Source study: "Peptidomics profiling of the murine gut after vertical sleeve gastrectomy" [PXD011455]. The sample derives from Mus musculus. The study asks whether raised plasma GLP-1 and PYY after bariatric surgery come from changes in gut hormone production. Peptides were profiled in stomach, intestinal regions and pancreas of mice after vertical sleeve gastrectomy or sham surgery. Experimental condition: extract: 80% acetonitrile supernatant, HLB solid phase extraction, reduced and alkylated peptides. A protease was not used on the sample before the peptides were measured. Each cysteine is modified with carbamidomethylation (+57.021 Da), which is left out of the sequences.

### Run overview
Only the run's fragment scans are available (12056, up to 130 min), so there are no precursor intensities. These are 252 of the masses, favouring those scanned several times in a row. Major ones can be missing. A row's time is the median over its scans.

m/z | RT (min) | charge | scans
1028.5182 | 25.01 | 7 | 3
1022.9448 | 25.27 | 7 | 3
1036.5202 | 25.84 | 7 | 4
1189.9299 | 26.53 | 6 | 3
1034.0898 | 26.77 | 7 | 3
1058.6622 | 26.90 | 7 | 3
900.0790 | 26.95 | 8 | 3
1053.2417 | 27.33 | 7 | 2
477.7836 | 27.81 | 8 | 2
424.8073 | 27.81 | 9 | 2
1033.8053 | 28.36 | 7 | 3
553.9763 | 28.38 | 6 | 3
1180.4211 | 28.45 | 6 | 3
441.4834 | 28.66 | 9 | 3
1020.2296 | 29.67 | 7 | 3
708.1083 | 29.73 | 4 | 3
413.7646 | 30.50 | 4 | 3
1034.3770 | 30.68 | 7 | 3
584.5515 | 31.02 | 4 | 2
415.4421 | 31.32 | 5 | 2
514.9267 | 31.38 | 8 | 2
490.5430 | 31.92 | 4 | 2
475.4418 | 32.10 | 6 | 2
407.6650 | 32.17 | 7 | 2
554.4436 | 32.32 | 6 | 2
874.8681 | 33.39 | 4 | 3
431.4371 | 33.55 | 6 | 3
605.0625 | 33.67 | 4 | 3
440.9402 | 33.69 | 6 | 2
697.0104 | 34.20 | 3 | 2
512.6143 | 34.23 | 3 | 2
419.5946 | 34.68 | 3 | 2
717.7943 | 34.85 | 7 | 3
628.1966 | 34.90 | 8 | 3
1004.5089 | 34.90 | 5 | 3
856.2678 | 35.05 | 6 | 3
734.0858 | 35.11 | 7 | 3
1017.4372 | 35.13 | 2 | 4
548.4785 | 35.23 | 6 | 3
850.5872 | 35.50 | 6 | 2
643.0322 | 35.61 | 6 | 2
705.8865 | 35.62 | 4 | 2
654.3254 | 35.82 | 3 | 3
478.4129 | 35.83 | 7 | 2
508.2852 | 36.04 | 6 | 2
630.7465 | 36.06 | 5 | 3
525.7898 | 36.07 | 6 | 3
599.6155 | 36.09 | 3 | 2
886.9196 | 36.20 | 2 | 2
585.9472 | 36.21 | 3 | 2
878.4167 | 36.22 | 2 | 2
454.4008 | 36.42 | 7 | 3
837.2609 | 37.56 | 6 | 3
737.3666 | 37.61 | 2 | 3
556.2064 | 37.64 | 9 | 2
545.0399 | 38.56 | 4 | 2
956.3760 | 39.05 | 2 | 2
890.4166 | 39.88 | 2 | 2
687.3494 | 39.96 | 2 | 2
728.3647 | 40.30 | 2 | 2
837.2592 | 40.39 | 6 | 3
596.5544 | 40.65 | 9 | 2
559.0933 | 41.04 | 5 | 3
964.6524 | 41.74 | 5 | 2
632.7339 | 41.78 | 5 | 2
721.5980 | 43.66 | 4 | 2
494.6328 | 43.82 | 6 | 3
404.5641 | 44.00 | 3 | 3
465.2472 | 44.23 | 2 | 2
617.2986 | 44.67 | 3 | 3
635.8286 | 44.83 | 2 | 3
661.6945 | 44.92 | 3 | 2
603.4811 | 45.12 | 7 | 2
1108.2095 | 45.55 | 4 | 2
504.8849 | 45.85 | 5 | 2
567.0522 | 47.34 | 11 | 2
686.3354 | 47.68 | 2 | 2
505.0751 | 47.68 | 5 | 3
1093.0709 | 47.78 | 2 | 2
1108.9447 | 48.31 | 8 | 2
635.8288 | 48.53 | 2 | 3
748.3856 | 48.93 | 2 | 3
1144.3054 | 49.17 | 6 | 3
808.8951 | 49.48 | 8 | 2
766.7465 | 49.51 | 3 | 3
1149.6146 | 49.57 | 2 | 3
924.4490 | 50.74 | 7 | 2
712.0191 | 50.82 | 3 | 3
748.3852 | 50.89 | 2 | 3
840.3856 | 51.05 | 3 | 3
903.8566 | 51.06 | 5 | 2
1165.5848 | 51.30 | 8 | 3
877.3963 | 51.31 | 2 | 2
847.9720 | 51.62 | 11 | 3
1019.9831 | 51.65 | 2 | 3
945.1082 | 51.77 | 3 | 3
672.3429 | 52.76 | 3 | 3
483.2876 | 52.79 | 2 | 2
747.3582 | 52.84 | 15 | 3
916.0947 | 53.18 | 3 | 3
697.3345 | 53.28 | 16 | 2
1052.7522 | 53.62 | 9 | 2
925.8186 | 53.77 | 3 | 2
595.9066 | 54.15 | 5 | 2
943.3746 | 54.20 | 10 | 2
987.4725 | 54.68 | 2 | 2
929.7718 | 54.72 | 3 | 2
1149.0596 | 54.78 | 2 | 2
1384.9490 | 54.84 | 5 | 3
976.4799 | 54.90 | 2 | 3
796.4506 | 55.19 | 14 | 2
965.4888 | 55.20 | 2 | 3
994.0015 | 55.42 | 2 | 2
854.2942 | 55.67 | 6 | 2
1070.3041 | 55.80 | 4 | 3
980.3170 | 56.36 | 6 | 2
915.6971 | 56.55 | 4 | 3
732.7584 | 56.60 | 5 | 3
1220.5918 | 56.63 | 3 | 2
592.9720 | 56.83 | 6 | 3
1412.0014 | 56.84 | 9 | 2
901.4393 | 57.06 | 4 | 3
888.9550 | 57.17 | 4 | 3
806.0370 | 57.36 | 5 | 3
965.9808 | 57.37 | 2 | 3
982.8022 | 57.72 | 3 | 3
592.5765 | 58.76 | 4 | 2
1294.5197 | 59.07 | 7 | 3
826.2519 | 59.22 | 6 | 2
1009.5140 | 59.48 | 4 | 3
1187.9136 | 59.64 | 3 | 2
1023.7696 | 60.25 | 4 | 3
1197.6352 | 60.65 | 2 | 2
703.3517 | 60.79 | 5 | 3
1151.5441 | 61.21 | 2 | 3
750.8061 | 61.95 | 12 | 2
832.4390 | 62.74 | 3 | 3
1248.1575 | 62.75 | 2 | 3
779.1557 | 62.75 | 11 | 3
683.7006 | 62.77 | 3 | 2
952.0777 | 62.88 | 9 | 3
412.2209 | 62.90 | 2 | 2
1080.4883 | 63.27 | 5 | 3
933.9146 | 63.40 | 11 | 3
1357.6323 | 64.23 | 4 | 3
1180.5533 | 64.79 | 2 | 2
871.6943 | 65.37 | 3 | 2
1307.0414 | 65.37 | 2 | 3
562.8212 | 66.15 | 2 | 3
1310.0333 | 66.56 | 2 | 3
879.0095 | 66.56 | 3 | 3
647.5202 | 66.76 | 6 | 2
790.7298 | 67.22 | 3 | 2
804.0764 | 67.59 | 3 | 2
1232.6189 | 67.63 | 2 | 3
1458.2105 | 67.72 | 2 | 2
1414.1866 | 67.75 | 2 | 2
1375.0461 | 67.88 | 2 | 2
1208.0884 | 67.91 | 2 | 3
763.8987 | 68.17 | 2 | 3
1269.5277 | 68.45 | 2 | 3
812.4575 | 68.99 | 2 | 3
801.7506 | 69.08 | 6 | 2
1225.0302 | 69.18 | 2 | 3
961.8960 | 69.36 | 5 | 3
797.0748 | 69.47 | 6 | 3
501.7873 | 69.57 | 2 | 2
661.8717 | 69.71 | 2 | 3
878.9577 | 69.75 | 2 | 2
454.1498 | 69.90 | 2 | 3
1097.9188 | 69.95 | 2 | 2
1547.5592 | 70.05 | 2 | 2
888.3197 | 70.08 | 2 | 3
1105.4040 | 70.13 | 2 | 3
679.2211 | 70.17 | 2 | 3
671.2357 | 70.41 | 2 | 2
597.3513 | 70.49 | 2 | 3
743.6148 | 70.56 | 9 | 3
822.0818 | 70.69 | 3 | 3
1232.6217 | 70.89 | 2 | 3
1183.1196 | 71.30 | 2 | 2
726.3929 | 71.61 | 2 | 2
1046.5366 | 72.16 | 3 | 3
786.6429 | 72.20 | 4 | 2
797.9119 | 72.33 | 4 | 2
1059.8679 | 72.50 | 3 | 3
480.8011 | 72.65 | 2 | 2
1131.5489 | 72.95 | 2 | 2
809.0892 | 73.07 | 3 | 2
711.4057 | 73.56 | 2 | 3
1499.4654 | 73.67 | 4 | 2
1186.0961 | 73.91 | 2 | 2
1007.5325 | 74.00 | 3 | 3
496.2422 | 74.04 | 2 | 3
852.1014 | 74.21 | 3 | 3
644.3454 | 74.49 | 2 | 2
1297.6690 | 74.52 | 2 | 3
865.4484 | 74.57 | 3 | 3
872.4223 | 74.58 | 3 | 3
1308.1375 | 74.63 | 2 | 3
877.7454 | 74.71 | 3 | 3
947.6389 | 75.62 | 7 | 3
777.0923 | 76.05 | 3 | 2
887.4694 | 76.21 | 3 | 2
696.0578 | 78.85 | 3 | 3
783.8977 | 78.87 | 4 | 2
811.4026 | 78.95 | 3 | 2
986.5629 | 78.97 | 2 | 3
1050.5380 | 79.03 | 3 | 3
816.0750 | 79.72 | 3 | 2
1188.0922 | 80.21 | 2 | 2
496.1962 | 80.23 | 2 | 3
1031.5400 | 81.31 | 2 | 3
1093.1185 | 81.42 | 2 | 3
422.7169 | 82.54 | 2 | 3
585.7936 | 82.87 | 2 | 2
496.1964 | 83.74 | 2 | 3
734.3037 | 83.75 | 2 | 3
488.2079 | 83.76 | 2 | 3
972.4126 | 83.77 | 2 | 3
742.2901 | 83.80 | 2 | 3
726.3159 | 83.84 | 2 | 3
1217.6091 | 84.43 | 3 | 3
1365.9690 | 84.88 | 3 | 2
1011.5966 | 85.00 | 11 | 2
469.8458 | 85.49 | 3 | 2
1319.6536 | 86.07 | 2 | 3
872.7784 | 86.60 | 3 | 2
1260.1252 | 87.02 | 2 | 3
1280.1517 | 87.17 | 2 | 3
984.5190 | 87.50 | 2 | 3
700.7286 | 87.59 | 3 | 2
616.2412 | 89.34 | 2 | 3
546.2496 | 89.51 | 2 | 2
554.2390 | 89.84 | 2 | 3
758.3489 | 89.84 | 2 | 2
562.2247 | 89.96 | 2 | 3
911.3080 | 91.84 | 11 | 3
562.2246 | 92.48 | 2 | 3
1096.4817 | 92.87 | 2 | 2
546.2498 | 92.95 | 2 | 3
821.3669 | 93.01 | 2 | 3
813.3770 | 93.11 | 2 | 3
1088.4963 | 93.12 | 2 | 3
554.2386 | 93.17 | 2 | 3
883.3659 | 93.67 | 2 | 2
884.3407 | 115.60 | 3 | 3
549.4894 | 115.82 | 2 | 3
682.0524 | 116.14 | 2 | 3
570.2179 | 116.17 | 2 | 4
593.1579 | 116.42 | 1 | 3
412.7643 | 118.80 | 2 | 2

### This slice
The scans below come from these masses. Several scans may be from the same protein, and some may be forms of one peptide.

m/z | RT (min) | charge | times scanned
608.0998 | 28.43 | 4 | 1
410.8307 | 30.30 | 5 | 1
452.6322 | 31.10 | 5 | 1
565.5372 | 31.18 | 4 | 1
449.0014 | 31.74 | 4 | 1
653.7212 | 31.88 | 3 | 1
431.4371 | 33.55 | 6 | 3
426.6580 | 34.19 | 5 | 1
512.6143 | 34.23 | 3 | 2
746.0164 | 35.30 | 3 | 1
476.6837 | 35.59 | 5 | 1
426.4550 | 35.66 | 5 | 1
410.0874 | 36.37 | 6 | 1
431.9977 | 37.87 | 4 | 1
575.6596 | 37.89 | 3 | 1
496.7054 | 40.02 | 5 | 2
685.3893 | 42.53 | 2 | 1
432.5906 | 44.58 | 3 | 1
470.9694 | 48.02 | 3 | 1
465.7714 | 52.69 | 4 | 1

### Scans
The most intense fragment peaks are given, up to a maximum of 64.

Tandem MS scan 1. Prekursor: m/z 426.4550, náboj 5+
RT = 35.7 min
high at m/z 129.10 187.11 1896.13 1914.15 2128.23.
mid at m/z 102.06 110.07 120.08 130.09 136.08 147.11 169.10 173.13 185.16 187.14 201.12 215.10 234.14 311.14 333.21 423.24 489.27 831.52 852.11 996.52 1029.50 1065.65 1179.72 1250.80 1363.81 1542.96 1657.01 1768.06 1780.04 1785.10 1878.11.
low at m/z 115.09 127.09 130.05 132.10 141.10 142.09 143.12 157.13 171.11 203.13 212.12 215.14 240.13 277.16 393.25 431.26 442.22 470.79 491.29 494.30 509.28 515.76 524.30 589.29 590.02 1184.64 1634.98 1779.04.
First choice: DVEKNNSRIKLGLKSLVSK 99%
Ions assigned:
ion	m/z
y(1)	147.11
y(2)	234.14
y(3)	333.21
y(8)	831.52
y(14)	1542.96
y(15)	1657.01
y(16)	1785.10
y(17)	1914.15
b(2)	215.10
b(10)	1184.64
y(1)-H2O	129.10
y(1)-NH3	130.09
y(4)-NH3++	215.14
y(16)-NH3	1768.06
y(17)-H2O	1896.13
a(2)	187.11
precursor	2128.23
int LG-CO	143.12
int LG	171.11
int SL-CO	173.13
int SL	201.12
E immonium	102.06

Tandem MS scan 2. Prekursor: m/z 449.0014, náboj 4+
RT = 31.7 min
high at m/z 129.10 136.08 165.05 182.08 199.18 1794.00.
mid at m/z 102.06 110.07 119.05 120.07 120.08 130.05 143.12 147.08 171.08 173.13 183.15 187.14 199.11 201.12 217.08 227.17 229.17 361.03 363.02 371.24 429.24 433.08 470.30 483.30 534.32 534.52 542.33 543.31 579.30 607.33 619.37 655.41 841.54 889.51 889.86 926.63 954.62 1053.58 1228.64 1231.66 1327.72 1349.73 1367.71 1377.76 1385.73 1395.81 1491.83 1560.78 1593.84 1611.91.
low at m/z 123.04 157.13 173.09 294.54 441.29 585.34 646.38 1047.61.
First choice: LIKDGKLIKNNASTDY 90%
Ions assigned:
ion	m/z
y(1)	182.08
b(2)	227.17
b(4)	470.30
b(6)	655.41
b(8)++	441.29
b(15)	1611.91
a(2)	199.18
int KDGK	429.24
Y immonium	136.08

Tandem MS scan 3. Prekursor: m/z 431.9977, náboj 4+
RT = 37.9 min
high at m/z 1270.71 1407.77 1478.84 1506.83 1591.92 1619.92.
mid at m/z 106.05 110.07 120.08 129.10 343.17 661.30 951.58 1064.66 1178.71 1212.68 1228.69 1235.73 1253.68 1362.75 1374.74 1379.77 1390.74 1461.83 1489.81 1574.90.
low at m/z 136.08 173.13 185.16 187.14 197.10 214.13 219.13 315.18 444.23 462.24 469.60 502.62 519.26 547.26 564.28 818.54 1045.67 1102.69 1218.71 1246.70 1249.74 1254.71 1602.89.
First choice: GREFGNLARIRHVIS 99%
Ions assigned:
ion	m/z
y(1)	106.05
y(2)	219.13
y(8)	951.58
y(9)	1064.66
y(10)	1178.71
y(11)	1235.73
b(2)	214.13
b(3)	343.17
b(5)	547.26
b(6)	661.30
b(11)	1270.71
b(12)	1407.77
b(13)	1506.83
b(14)	1619.92
y(11)-NH3	1218.71
b(2)-NH3	197.10
b(11)-NH3	1253.68
b(12)-NH3	1390.74
b(13)-NH3	1489.81
b(14)-NH3	1602.89
a(3)	315.18
a(5)	519.26
a(12)	1379.77
a(13)	1478.84
a(14)	1591.92
H immonium	110.07
F immonium	120.08

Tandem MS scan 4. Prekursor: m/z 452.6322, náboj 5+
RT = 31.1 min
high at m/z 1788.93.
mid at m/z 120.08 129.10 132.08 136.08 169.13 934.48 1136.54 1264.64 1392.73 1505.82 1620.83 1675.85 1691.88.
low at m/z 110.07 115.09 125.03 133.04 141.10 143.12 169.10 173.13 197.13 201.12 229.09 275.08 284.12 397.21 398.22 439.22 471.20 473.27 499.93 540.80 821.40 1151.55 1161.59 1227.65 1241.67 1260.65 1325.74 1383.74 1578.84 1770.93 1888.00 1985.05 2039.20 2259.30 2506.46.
First choice: NCPVPADLKKSDGTRTCARL 99%
Ions assigned:
ion	m/z
y(8)	934.48
y(10)	1136.54
y(11)	1264.64
y(12)	1392.73
y(13)	1505.82
y(14)	1620.83
y(15)	1691.88
y(16)	1788.93
y(17)	1888.00
y(18)	1985.05
b(2)	275.08
b(4)	471.20
y(16)-H2O	1770.93
int PA-CO	141.10
int PA	169.10
int PV-CO	169.13
int PV	197.13
int PAD	284.12
int PADL	397.21
C(cam) immonium	133.04

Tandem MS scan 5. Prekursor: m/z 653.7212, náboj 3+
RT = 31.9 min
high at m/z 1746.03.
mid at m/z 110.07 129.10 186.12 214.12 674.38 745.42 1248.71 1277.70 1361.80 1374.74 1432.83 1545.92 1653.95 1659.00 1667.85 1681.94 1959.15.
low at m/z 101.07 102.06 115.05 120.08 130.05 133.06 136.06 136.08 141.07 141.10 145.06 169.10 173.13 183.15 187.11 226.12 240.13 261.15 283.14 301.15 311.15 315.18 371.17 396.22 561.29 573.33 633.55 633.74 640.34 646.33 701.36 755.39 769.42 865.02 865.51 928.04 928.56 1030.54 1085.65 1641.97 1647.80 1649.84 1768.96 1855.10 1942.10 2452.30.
First choice: NVSLLALYKGKKERPRS 90%
Ions assigned:
ion	m/z
y(9)	1085.65
y(10)	1248.71
y(11)	1361.80
y(12)	1432.83
y(13)	1545.92
y(14)	1659.00
y(15)	1746.03
b(2)	214.12
b(3)	301.15
y(14)-NH3	1641.97
b(3)-H2O	283.14
b(4)-H2O	396.22
a(2)	186.12
precursor	1959.15
int VS-H2O	169.10
int VS	187.11
E immonium	102.06
Y immonium	136.08

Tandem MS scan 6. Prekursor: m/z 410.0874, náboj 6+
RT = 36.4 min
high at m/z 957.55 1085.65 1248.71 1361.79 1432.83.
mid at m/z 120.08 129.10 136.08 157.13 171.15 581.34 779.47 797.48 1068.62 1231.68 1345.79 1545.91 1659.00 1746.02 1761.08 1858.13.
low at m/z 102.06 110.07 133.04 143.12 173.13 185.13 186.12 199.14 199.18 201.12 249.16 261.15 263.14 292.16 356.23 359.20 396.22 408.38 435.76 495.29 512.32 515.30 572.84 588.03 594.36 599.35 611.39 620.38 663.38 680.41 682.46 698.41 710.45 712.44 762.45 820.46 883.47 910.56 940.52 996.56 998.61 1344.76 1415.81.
Relative to scan 5, this peptide measures about 496.34 Da heavier. The peaks in common include that scan's y(9), y(10), y(11), y(12), y(13), y(14) and y(15). Shifted by that mass: scan 5's b(2) to 710.45 (b(7) here), b(3) to 797.48 (b(8) here).
First choice: VVKVANVSLLALYKGKKERPRS 99%
Ions assigned:
ion	m/z
y(3)	359.20
y(4)	515.30
y(8)	957.55
y(9)	1085.65
y(10)	1248.71
y(11)	1361.79
y(12)	1432.83
y(13)	1545.91
y(14)	1659.00
y(15)	1746.02
b(2)	199.14
b(6)	611.39
b(7)	710.45
b(8)	797.48
b(9)	910.56
y(8)-NH3	940.52
y(9)-NH3	1068.62
y(10)-NH3	1231.68
y(11)-NH3	1344.76
y(12)-NH3	1415.81
b(6)-NH3	594.36
b(8)-H2O	779.47
a(2)	171.15
a(7)	682.46
int LA-CO	157.13
int SL-CO	173.13
int LA	185.13
int KG	186.12
int SL	201.12
int YK	292.16
E immonium	102.06
Y immonium	136.08

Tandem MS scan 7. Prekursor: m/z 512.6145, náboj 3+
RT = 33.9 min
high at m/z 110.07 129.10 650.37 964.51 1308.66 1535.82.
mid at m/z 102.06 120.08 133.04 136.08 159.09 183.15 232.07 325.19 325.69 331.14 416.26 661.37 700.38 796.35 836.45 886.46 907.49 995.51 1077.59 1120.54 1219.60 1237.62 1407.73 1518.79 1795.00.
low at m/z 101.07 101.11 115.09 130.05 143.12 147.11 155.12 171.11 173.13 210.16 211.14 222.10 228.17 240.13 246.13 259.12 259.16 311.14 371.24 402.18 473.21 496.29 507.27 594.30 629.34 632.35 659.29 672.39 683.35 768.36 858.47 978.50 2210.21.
First choice: KVACIGAWHPARVA 99%
Ions assigned:
ion	m/z
y(4)	416.26
y(6)	650.37
y(6)++	325.69
y(7)	836.45
y(8)	907.49
y(9)	964.51
y(10)	1077.59
y(11)	1237.62
y(12)	1308.66
y(13)	1407.73
b(2)	228.17
b(6)	629.34
b(7)	700.38
b(8)	886.46
y(2)-H2O	171.11
y(5)-NH3	496.29
b(2)-H2O	210.16
b(2)-NH3	211.14
b(7)-NH3	683.35
a(1)	101.11
a(7)	672.39
a(8)	858.47
precursor	1535.82
int AC	232.07
int PAR	325.19
int VAC	331.14
int ACIG	402.18
H immonium	110.07
C(cam) immonium	133.04
W immonium	159.09

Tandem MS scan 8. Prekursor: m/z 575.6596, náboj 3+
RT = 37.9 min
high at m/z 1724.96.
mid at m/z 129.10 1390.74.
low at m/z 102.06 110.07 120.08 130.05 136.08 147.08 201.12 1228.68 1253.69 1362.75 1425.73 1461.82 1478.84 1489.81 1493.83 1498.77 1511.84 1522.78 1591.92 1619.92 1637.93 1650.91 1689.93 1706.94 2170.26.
First choice: GREFGNLARIRHVIS 60%
Ions assigned:
ion	m/z
y(13)	1511.84
b(14)	1619.92
y(2)-H2O	201.12
y(13)-H2O	1493.83
y(14)-NH3	1650.91
b(11)-NH3	1253.69
b(12)-NH3	1390.74
b(13)-NH3	1489.81
precursor	1724.96
E immonium	102.06
H immonium	110.07
F immonium	120.08

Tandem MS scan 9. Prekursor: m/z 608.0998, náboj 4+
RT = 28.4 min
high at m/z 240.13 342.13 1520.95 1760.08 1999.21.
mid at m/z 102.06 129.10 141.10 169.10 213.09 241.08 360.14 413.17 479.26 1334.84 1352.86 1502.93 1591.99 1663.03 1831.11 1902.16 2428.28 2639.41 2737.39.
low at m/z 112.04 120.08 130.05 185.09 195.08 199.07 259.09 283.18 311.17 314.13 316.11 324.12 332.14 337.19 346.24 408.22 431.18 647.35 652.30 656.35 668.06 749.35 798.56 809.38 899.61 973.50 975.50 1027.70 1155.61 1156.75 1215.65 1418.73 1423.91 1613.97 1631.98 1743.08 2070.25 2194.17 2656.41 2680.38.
First choice: (+42.01)-SETAPAAPAAPAPVEKTPVKKKAK 99%
Ions assigned:
ion	m/z
y(3)	346.24
y(7)	798.56
y(8)	899.61
y(9)	1027.70
y(10)	1156.75
y(12)	1352.86
y(13)	1423.91
y(14)	1520.95
y(15)	1591.99
y(16)	1663.03
y(17)	1760.08
y(18)	1831.11
y(19)	1902.16
y(20)	1999.21
y(21)	2070.25
b(1)	130.05
b(2)	259.09
b(3)	360.14
b(4)	431.18
y(1)-H2O	129.10
y(14)-H2O	1502.93
b(2)-H2O	241.08
b(3)-H2O	342.13
b(4)-H2O	413.17
b(7)-H2O	652.30
b(8)-H2O	749.35
a(1)	102.06
a(3)	332.14
int AP-CO	141.10
int AP	169.10
int APA	240.13
int APAA	311.17
int PAAP	337.19
int PAAPA	408.22
int PAAPAA	479.26

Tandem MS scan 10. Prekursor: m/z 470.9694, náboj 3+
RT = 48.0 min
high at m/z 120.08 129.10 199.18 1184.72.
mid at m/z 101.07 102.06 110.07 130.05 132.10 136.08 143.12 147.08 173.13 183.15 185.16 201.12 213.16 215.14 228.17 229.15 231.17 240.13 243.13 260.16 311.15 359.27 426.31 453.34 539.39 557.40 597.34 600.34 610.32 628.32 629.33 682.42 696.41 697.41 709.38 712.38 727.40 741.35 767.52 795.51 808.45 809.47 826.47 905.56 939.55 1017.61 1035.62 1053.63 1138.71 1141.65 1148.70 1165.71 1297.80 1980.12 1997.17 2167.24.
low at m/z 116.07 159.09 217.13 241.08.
First choice: LIEEQKIVVKVL 99%
Ions assigned:
ion	m/z
y(1)	132.10
y(2)	231.17
y(3)	359.27
y(5)	557.40
y(10)	1184.72
y(11)	1297.80
y(2)-H2O	213.16
a(2)	199.18
int VVKV	426.31
E immonium	102.06

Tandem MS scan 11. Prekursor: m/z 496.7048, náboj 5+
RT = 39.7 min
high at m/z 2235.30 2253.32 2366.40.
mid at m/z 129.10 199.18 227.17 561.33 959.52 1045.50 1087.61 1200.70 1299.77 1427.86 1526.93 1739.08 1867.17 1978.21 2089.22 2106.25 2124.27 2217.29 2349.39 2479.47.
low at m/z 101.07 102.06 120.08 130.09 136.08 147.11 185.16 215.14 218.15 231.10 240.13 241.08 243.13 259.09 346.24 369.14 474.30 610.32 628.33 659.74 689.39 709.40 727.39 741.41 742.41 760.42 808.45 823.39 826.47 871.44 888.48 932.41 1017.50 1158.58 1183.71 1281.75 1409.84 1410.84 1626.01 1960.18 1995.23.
Compared with scan 10, this peptide measures about 1068.60 Da heavier. Shifted by that mass: that scan's y(1) to 1200.70 (y(11) here), y(2) to 1299.77 (y(12) here), y(3) to 1427.86 (y(13) here), y(10) to 2253.32 (y(20) here), y(11) to 2366.40 (y(21) here).
First choice: LIEEQKIVVKVLKAQAQSQKAK 99%
Ions assigned:
ion	m/z
y(1)	147.11
y(2)	218.15
y(3)	346.24
y(4)	474.30
y(5)	561.33
y(6)	689.39
y(7)	760.42
y(8)	888.48
y(9)	959.52
y(10)	1087.61
y(11)	1200.70
y(12)	1299.77
y(13)	1427.86
y(14)	1526.93
y(16)	1739.08
y(17)	1867.17
y(18)	1995.23
y(19)	2124.27
y(20)	2253.32
y(21)	2366.40
y(21)++	1183.71
b(2)	227.17
b(6)	741.41
y(1)-H2O	129.10
y(1)-NH3	130.09
y(12)-H2O	1281.75
y(13)-H2O	1409.84
y(13)-NH3	1410.84
y(18)-NH3	1978.21
y(19)-H2O	2106.25
y(20)-H2O	2235.30
y(21)-NH3	2349.39
a(2)	199.18
precursor	2479.47
int IE-CO	215.14
int EE-CO	231.10
int EE-H2O	241.08
int IE	243.13
int EE	259.09
Q immonium	101.07
E immonium	102.06
Another precursor seems to contribute: DRSASRDSGLLPQIHEAE/4 at m/z 496.00, with y(7) 823.39, b(9) 932.41, b(10) 1045.50, b(11) 1158.58

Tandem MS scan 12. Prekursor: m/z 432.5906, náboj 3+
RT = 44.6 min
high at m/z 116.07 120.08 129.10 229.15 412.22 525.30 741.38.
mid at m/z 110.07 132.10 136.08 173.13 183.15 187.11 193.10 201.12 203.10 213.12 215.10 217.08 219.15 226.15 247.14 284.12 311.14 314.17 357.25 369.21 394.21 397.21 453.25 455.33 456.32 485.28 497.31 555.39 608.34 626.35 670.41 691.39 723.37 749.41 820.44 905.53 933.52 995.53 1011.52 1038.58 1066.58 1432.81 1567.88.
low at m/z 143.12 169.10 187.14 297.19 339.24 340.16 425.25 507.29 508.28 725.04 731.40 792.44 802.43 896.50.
First choice: KPADITDVVKPI 99%
Ions assigned:
ion	m/z
y(1)	132.10
y(2)	229.15
y(3)	357.25
y(4)	456.32
y(5)	555.39
y(6)	670.41
b(2)	226.15
b(3)	297.19
b(4)	412.22
b(5)	525.30
b(6)	626.35
b(7)	741.38
y(3)-H2O	339.24
b(4)-H2O	394.21
b(5)-H2O	507.29
b(6)-H2O	608.34
b(7)-H2O	723.37
a(5)	497.31
int PAD	284.12
int DVV	314.17
int PADI	397.21

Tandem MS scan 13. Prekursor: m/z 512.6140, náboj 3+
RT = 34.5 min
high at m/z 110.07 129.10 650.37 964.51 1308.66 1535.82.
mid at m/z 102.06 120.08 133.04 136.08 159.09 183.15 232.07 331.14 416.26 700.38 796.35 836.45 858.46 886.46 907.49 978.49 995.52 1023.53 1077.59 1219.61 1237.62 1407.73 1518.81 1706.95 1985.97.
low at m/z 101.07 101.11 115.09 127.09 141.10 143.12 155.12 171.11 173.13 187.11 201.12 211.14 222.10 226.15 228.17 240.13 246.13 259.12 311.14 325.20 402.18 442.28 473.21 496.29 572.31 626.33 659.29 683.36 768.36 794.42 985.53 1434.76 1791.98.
The same precursor as scan 7. The peaks in common include that scan's y(6), y(7), y(8), y(9), y(10), y(11), y(12) and y(13).
First choice: KVACIGAWHPARVA 99%
Ions assigned:
ion	m/z
y(4)	416.26
y(6)	650.37
y(7)	836.45
y(8)	907.49
y(9)	964.51
y(10)	1077.59
y(11)	1237.62
y(12)	1308.66
y(13)	1407.73
b(2)	228.17
b(7)	700.38
b(8)	886.46
y(2)-H2O	171.11
b(2)-NH3	211.14
b(3)-H2O++	141.10
b(7)-NH3	683.36
a(1)	101.11
a(8)	858.46
precursor	1535.82
int AC	232.07
int PAR	325.20
int VAC	331.14
int ACIG	402.18
H immonium	110.07
C(cam) immonium	133.04
W immonium	159.09

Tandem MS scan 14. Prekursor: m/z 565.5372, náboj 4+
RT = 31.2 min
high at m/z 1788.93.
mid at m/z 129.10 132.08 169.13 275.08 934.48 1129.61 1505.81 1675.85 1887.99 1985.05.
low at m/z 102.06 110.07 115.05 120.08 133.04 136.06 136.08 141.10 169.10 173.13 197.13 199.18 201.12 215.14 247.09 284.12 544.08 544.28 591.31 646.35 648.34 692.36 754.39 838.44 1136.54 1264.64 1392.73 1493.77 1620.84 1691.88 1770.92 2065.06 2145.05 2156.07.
The same neutral mass as scan 4, in a different charge state and at about the same time. Recurring here: scan 4's y(11), y(12), y(13), y(14), y(15), y(16), y(17) and y(18).
First choice: NCPVPADLKKSDGTRTCARL 99%
Ions assigned:
ion	m/z
y(8)	934.48
y(10)	1136.54
y(11)	1264.64
y(12)	1392.73
y(13)	1505.81
y(14)	1620.84
y(15)	1691.88
y(16)	1788.93
y(17)	1887.99
y(18)	1985.05
y(19)	2145.05
b(2)	275.08
y(16)-H2O	1770.92
a(2)	247.09
int PA-CO	141.10
int PA	169.10
int PV-CO	169.13
int PV	197.13
int PAD	284.12
C(cam) immonium	133.04

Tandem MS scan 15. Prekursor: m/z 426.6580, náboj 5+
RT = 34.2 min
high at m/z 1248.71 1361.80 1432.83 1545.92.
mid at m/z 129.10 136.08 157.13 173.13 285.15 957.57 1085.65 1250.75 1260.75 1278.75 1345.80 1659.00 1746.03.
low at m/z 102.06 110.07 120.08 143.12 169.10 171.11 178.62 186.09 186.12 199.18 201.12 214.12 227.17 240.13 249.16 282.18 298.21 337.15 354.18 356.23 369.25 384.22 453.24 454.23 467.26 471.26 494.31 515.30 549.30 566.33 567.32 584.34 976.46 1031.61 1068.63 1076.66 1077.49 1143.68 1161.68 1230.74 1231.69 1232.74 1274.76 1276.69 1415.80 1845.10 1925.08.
Compared with scan 5, this peptide measures about 170.11 Da heavier. Shared peaks include that scan's y(9), y(10), y(11), y(12), y(13), y(14) and y(15). Shifted by that mass: that scan's b(2) to 384.22 (b(4) here), b(3) to 471.26 (b(5) here).
First choice: VANVSLLALYKGKKERPRS 99%
Ions assigned:
ion	m/z
y(4)	515.30
y(9)	1085.65
y(10)	1248.71
y(11)	1361.80
y(12)	1432.83
y(13)	1545.92
y(14)	1659.00
y(15)	1746.03
y(16)	1845.10
b(2)	171.11
b(3)	285.15
b(4)	384.22
b(5)	471.26
b(6)	584.34
y(9)-NH3	1068.63
y(10)-NH3	1231.69
y(12)-NH3	1415.80
b(5)-H2O	453.24
b(6)-H2O	566.33
a(2)	143.12
a(4)	356.23
int SL-CO	173.13
int AN	186.09
int KG	186.12
int LL-CO	199.18
int SL	201.12
int NV	214.12
int LL	227.17
int LLA	298.21
E immonium	102.06
Y immonium	136.08

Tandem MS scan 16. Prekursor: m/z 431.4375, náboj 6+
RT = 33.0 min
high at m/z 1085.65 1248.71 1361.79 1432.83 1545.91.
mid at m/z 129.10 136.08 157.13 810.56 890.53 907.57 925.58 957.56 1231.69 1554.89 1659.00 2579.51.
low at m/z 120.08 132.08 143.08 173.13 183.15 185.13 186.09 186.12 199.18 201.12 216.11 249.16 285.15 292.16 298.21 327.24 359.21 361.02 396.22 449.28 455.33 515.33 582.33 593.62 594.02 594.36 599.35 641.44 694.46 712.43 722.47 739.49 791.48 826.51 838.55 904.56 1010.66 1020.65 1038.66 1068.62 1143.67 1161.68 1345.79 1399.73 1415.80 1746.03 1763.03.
Compared with scan 6, this peptide measures about 128.10 Da heavier. Shared peaks include scan 6's y(8), y(9), y(10), y(11), y(12), y(13), y(14) and y(15). Moved by the same mass: that scan's b(2) to 327.24 (b(3) here), b(6) to 739.49 (b(7) here), b(7) to 838.55 (b(8) here), b(8) to 925.58 (b(9) here), b(9) to 1038.66 (b(10) here).
First choice: KVVKVANVSLLALYKGKKERPRS 99%
Ions assigned:
ion	m/z
y(3)	359.21
y(8)	957.56
y(9)	1085.65
y(10)	1248.71
y(11)	1361.79
y(12)	1432.83
y(13)	1545.91
y(14)	1659.00
y(15)	1746.03
b(3)	327.24
b(4)	455.33
b(7)	739.49
b(8)	838.55
b(9)	925.58
b(10)	1038.66
y(9)-NH3	1068.62
y(10)-NH3	1231.69
y(12)-NH3	1415.80
b(9)-H2O	907.57
b(10)-H2O	1020.65
a(8)	810.56
a(10)	1010.66
int LA-CO	157.13
int SL-CO	173.13
int LA	185.13
int AN	186.09
int KG	186.12
int SL	201.12
int VAN	285.15
int YK	292.16
int LLA	298.21
Y immonium	136.08

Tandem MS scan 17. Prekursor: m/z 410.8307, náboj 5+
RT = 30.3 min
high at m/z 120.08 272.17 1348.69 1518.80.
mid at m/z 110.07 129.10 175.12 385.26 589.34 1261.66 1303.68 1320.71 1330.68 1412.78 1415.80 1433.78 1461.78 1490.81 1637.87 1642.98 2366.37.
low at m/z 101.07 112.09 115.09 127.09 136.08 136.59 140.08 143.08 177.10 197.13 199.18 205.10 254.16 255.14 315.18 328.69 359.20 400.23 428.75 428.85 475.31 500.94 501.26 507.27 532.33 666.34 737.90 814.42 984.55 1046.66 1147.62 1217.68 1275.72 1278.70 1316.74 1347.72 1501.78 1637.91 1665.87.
First choice: SHRKFSAPRHGSLGFLPR 99%
Ions assigned:
ion	m/z
y(1)	175.12
y(2)	272.17
y(2)++	136.59
y(3)	385.26
y(4)	532.33
y(5)	589.34
b(5)++	328.69
b(11)	1261.66
b(12)	1348.69
b(13)	1461.78
b(14)	1518.80
b(15)	1665.87
y(2)-H2O	254.16
y(2)-NH3	255.14
b(12)-H2O	1330.68
b(12)-NH3++	666.34
b(14)-NH3	1501.78
a(13)	1433.78
a(14)	1490.81
a(15)	1637.87
int GF-CO	177.10
int GF	205.10
H immonium	110.07
R-NH3 immonium	112.09
F immonium	120.08

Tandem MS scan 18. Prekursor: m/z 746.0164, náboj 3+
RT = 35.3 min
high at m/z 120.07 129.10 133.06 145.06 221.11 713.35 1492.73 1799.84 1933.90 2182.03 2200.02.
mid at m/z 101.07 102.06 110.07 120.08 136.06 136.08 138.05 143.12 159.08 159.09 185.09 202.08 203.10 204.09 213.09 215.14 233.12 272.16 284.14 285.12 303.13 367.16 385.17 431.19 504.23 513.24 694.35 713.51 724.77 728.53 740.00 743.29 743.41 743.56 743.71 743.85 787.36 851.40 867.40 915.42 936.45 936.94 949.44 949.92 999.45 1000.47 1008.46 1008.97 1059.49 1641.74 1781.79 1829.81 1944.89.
First choice: SGGTSQDIKGSESSKPWPDATT 90%
Ions assigned:
ion	m/z
y(1)	120.07
y(2)	221.11
y(5)	504.23
y(7)	787.36
y(18)	1933.90
b(2)	145.06
b(3)	202.08
b(4)	303.13
b(18)++	915.42
b(19)	1944.89
b(20)++	1008.46
y(1)-H2O	102.06
y(2)-H2O	203.10
y(16)-NH3++	851.40
y(19)-H2O++	1008.97
b(4)-H2O	285.12
b(11)-H2O	1000.47
b(20)-H2O++	999.45
int PDAT	385.17
Q immonium	101.07
W immonium	159.09

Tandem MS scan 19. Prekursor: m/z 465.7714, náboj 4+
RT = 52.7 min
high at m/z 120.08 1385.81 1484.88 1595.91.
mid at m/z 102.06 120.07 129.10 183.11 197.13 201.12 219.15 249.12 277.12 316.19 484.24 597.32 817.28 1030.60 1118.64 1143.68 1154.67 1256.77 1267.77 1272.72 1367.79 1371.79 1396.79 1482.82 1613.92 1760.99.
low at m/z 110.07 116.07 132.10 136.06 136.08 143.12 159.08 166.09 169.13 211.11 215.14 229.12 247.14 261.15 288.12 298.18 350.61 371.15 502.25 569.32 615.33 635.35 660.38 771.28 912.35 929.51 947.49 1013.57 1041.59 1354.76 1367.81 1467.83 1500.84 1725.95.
First choice: VFEVELLKIERRSEL 99%
Ions assigned:
ion	m/z
y(1)	132.10
y(5)	660.38
y(8)	1030.60
y(9)	1143.68
y(10)	1256.77
y(11)	1385.81
y(12)	1484.88
y(13)	1613.92
y(14)	1760.99
b(2)	247.14
y(8)-NH3	1013.57
y(11)-H2O	1367.79
y(13)-H2O	1595.91
a(2)	219.15
int EV-CO	201.12
int EV-H2O	211.11
int EV	229.12
int FE-CO	249.12
int FE	277.12
E immonium	102.06
F immonium	120.08

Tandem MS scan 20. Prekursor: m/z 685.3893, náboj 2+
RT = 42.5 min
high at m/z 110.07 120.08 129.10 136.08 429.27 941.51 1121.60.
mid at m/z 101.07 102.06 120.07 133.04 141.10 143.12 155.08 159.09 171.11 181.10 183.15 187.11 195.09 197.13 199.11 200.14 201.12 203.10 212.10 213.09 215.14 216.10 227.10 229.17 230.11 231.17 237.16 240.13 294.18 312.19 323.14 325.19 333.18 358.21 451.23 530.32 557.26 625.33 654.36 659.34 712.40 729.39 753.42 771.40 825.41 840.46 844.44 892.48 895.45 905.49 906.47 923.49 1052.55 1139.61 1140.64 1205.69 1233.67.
First choice: TQKAPQVSTPTLV 99%
Ions assigned:
ion	m/z
y(2)	231.17
y(4)	429.27
y(5)	530.32
b(2)	230.11
b(3)	358.21
b(6)	654.36
b(7)	753.42
b(8)	840.46
b(9)	941.51
b(11)	1139.61
b(2)-H2O	212.10
b(2)-NH3	213.09
b(9)-H2O	923.49
b(11)-H2O	1121.60
int PTL-H2O	294.18
int PTL	312.19
int PQV	325.19

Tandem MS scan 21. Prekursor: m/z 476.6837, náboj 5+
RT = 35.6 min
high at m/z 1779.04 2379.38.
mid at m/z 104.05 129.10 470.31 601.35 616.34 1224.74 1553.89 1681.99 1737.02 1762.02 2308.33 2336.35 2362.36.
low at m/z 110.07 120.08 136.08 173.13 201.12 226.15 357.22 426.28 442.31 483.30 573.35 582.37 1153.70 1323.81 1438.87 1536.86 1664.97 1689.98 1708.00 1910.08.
First choice: RVTIMPKDIQLARRIRGERA 90%
Ions assigned:
ion	m/z
y(12)	1438.87
y(13)	1553.89
y(14)	1681.99
y(15)	1779.04
y(16)	1910.08
b(3)	357.22
b(4)	470.31
b(5)	601.35
y(13)-NH3	1536.86
y(14)-NH3	1664.97
y(15)-NH3	1762.02
b(2)-NH3++	120.08
a(4)	442.31
a(5)	573.35
precursor	2379.38
int VT-CO	173.13
int VT	201.12
int PK	226.15
M immonium	104.05

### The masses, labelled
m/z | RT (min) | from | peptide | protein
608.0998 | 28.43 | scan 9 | (+42.01)-SETAPAAPAAPAPVEKTPVKKKAK | H1-3
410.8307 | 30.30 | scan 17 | SHRKFSAPRHGSLGFLPR | Rpl3
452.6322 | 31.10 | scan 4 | NCPVPADLKKSDGTRTCARL | Sycn
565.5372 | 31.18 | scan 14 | NCPVPADLKKSDGTRTCARL | Sycn
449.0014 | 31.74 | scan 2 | LIKDGKLIKNNASTDY | Rpl3
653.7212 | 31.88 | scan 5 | NVSLLALYKGKKERPRS | Rps23
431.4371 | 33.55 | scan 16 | KVVKVANVSLLALYKGKKERPRS | Rps23
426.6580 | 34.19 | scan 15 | VANVSLLALYKGKKERPRS | Rps23
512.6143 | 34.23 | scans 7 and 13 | KVACIGAWHPARVA | Rpl3
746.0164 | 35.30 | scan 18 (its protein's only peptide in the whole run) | SGGTSQDIKGSESSKPWPDATT | Thrap3 (rests on one peptide)
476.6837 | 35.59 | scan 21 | RVTIMPKDIQLARRIRGERA | H3-3a (or a close relative)
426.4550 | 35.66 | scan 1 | DVEKNNSRIKLGLKSLVSK | H1-3 (or a close relative)
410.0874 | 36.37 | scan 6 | VVKVANVSLLALYKGKKERPRS | Rps23
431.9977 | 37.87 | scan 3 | GREFGNLARIRHVIS | Uqcrq
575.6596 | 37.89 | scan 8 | GREFGNLARIRHVIS (uncertain) | Uqcrq, if the peptide is right
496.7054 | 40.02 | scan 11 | LIEEQKIVVKVLKAQAQSQKAK | Rpl34
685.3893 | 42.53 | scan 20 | TQKAPQVSTPTLV | Alb
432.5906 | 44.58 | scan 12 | KPADITDVVKPI | Klk1b1 (or a close relative)
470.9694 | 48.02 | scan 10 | LIEEQKIVVKVL | Rpl34
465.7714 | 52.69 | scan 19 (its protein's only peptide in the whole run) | VFEVELLKIERRSEL | Fkbp2 (rests on one peptide)

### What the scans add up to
- Scans 1 and 9: 2 peptides of Histone H1.3 (H1-3, P43277). These scans cover residues 2-25 and 73-91 of its 221 residues. 1 of the peptides could also come from a close relative.
- Scans 2, 7, 13 and 17: 3 peptides of Large ribosomal subunit protein uL3 (Rpl3, P27659). These scans cover residues 2-19, 250-263 and 292-307 of its 403 residues.
- Scans 5, 6, 15 and 16: 4 peptides of Small ribosomal subunit protein uS12 (Rps23, P62267). These scans cover residues 121-143 of its 143 residues.
- Scans 10 and 11: 2 peptides of Large ribosomal subunit protein eL34 (Rpl34, Q9D1R9). These scans cover residues 96-117 of its 117 residues.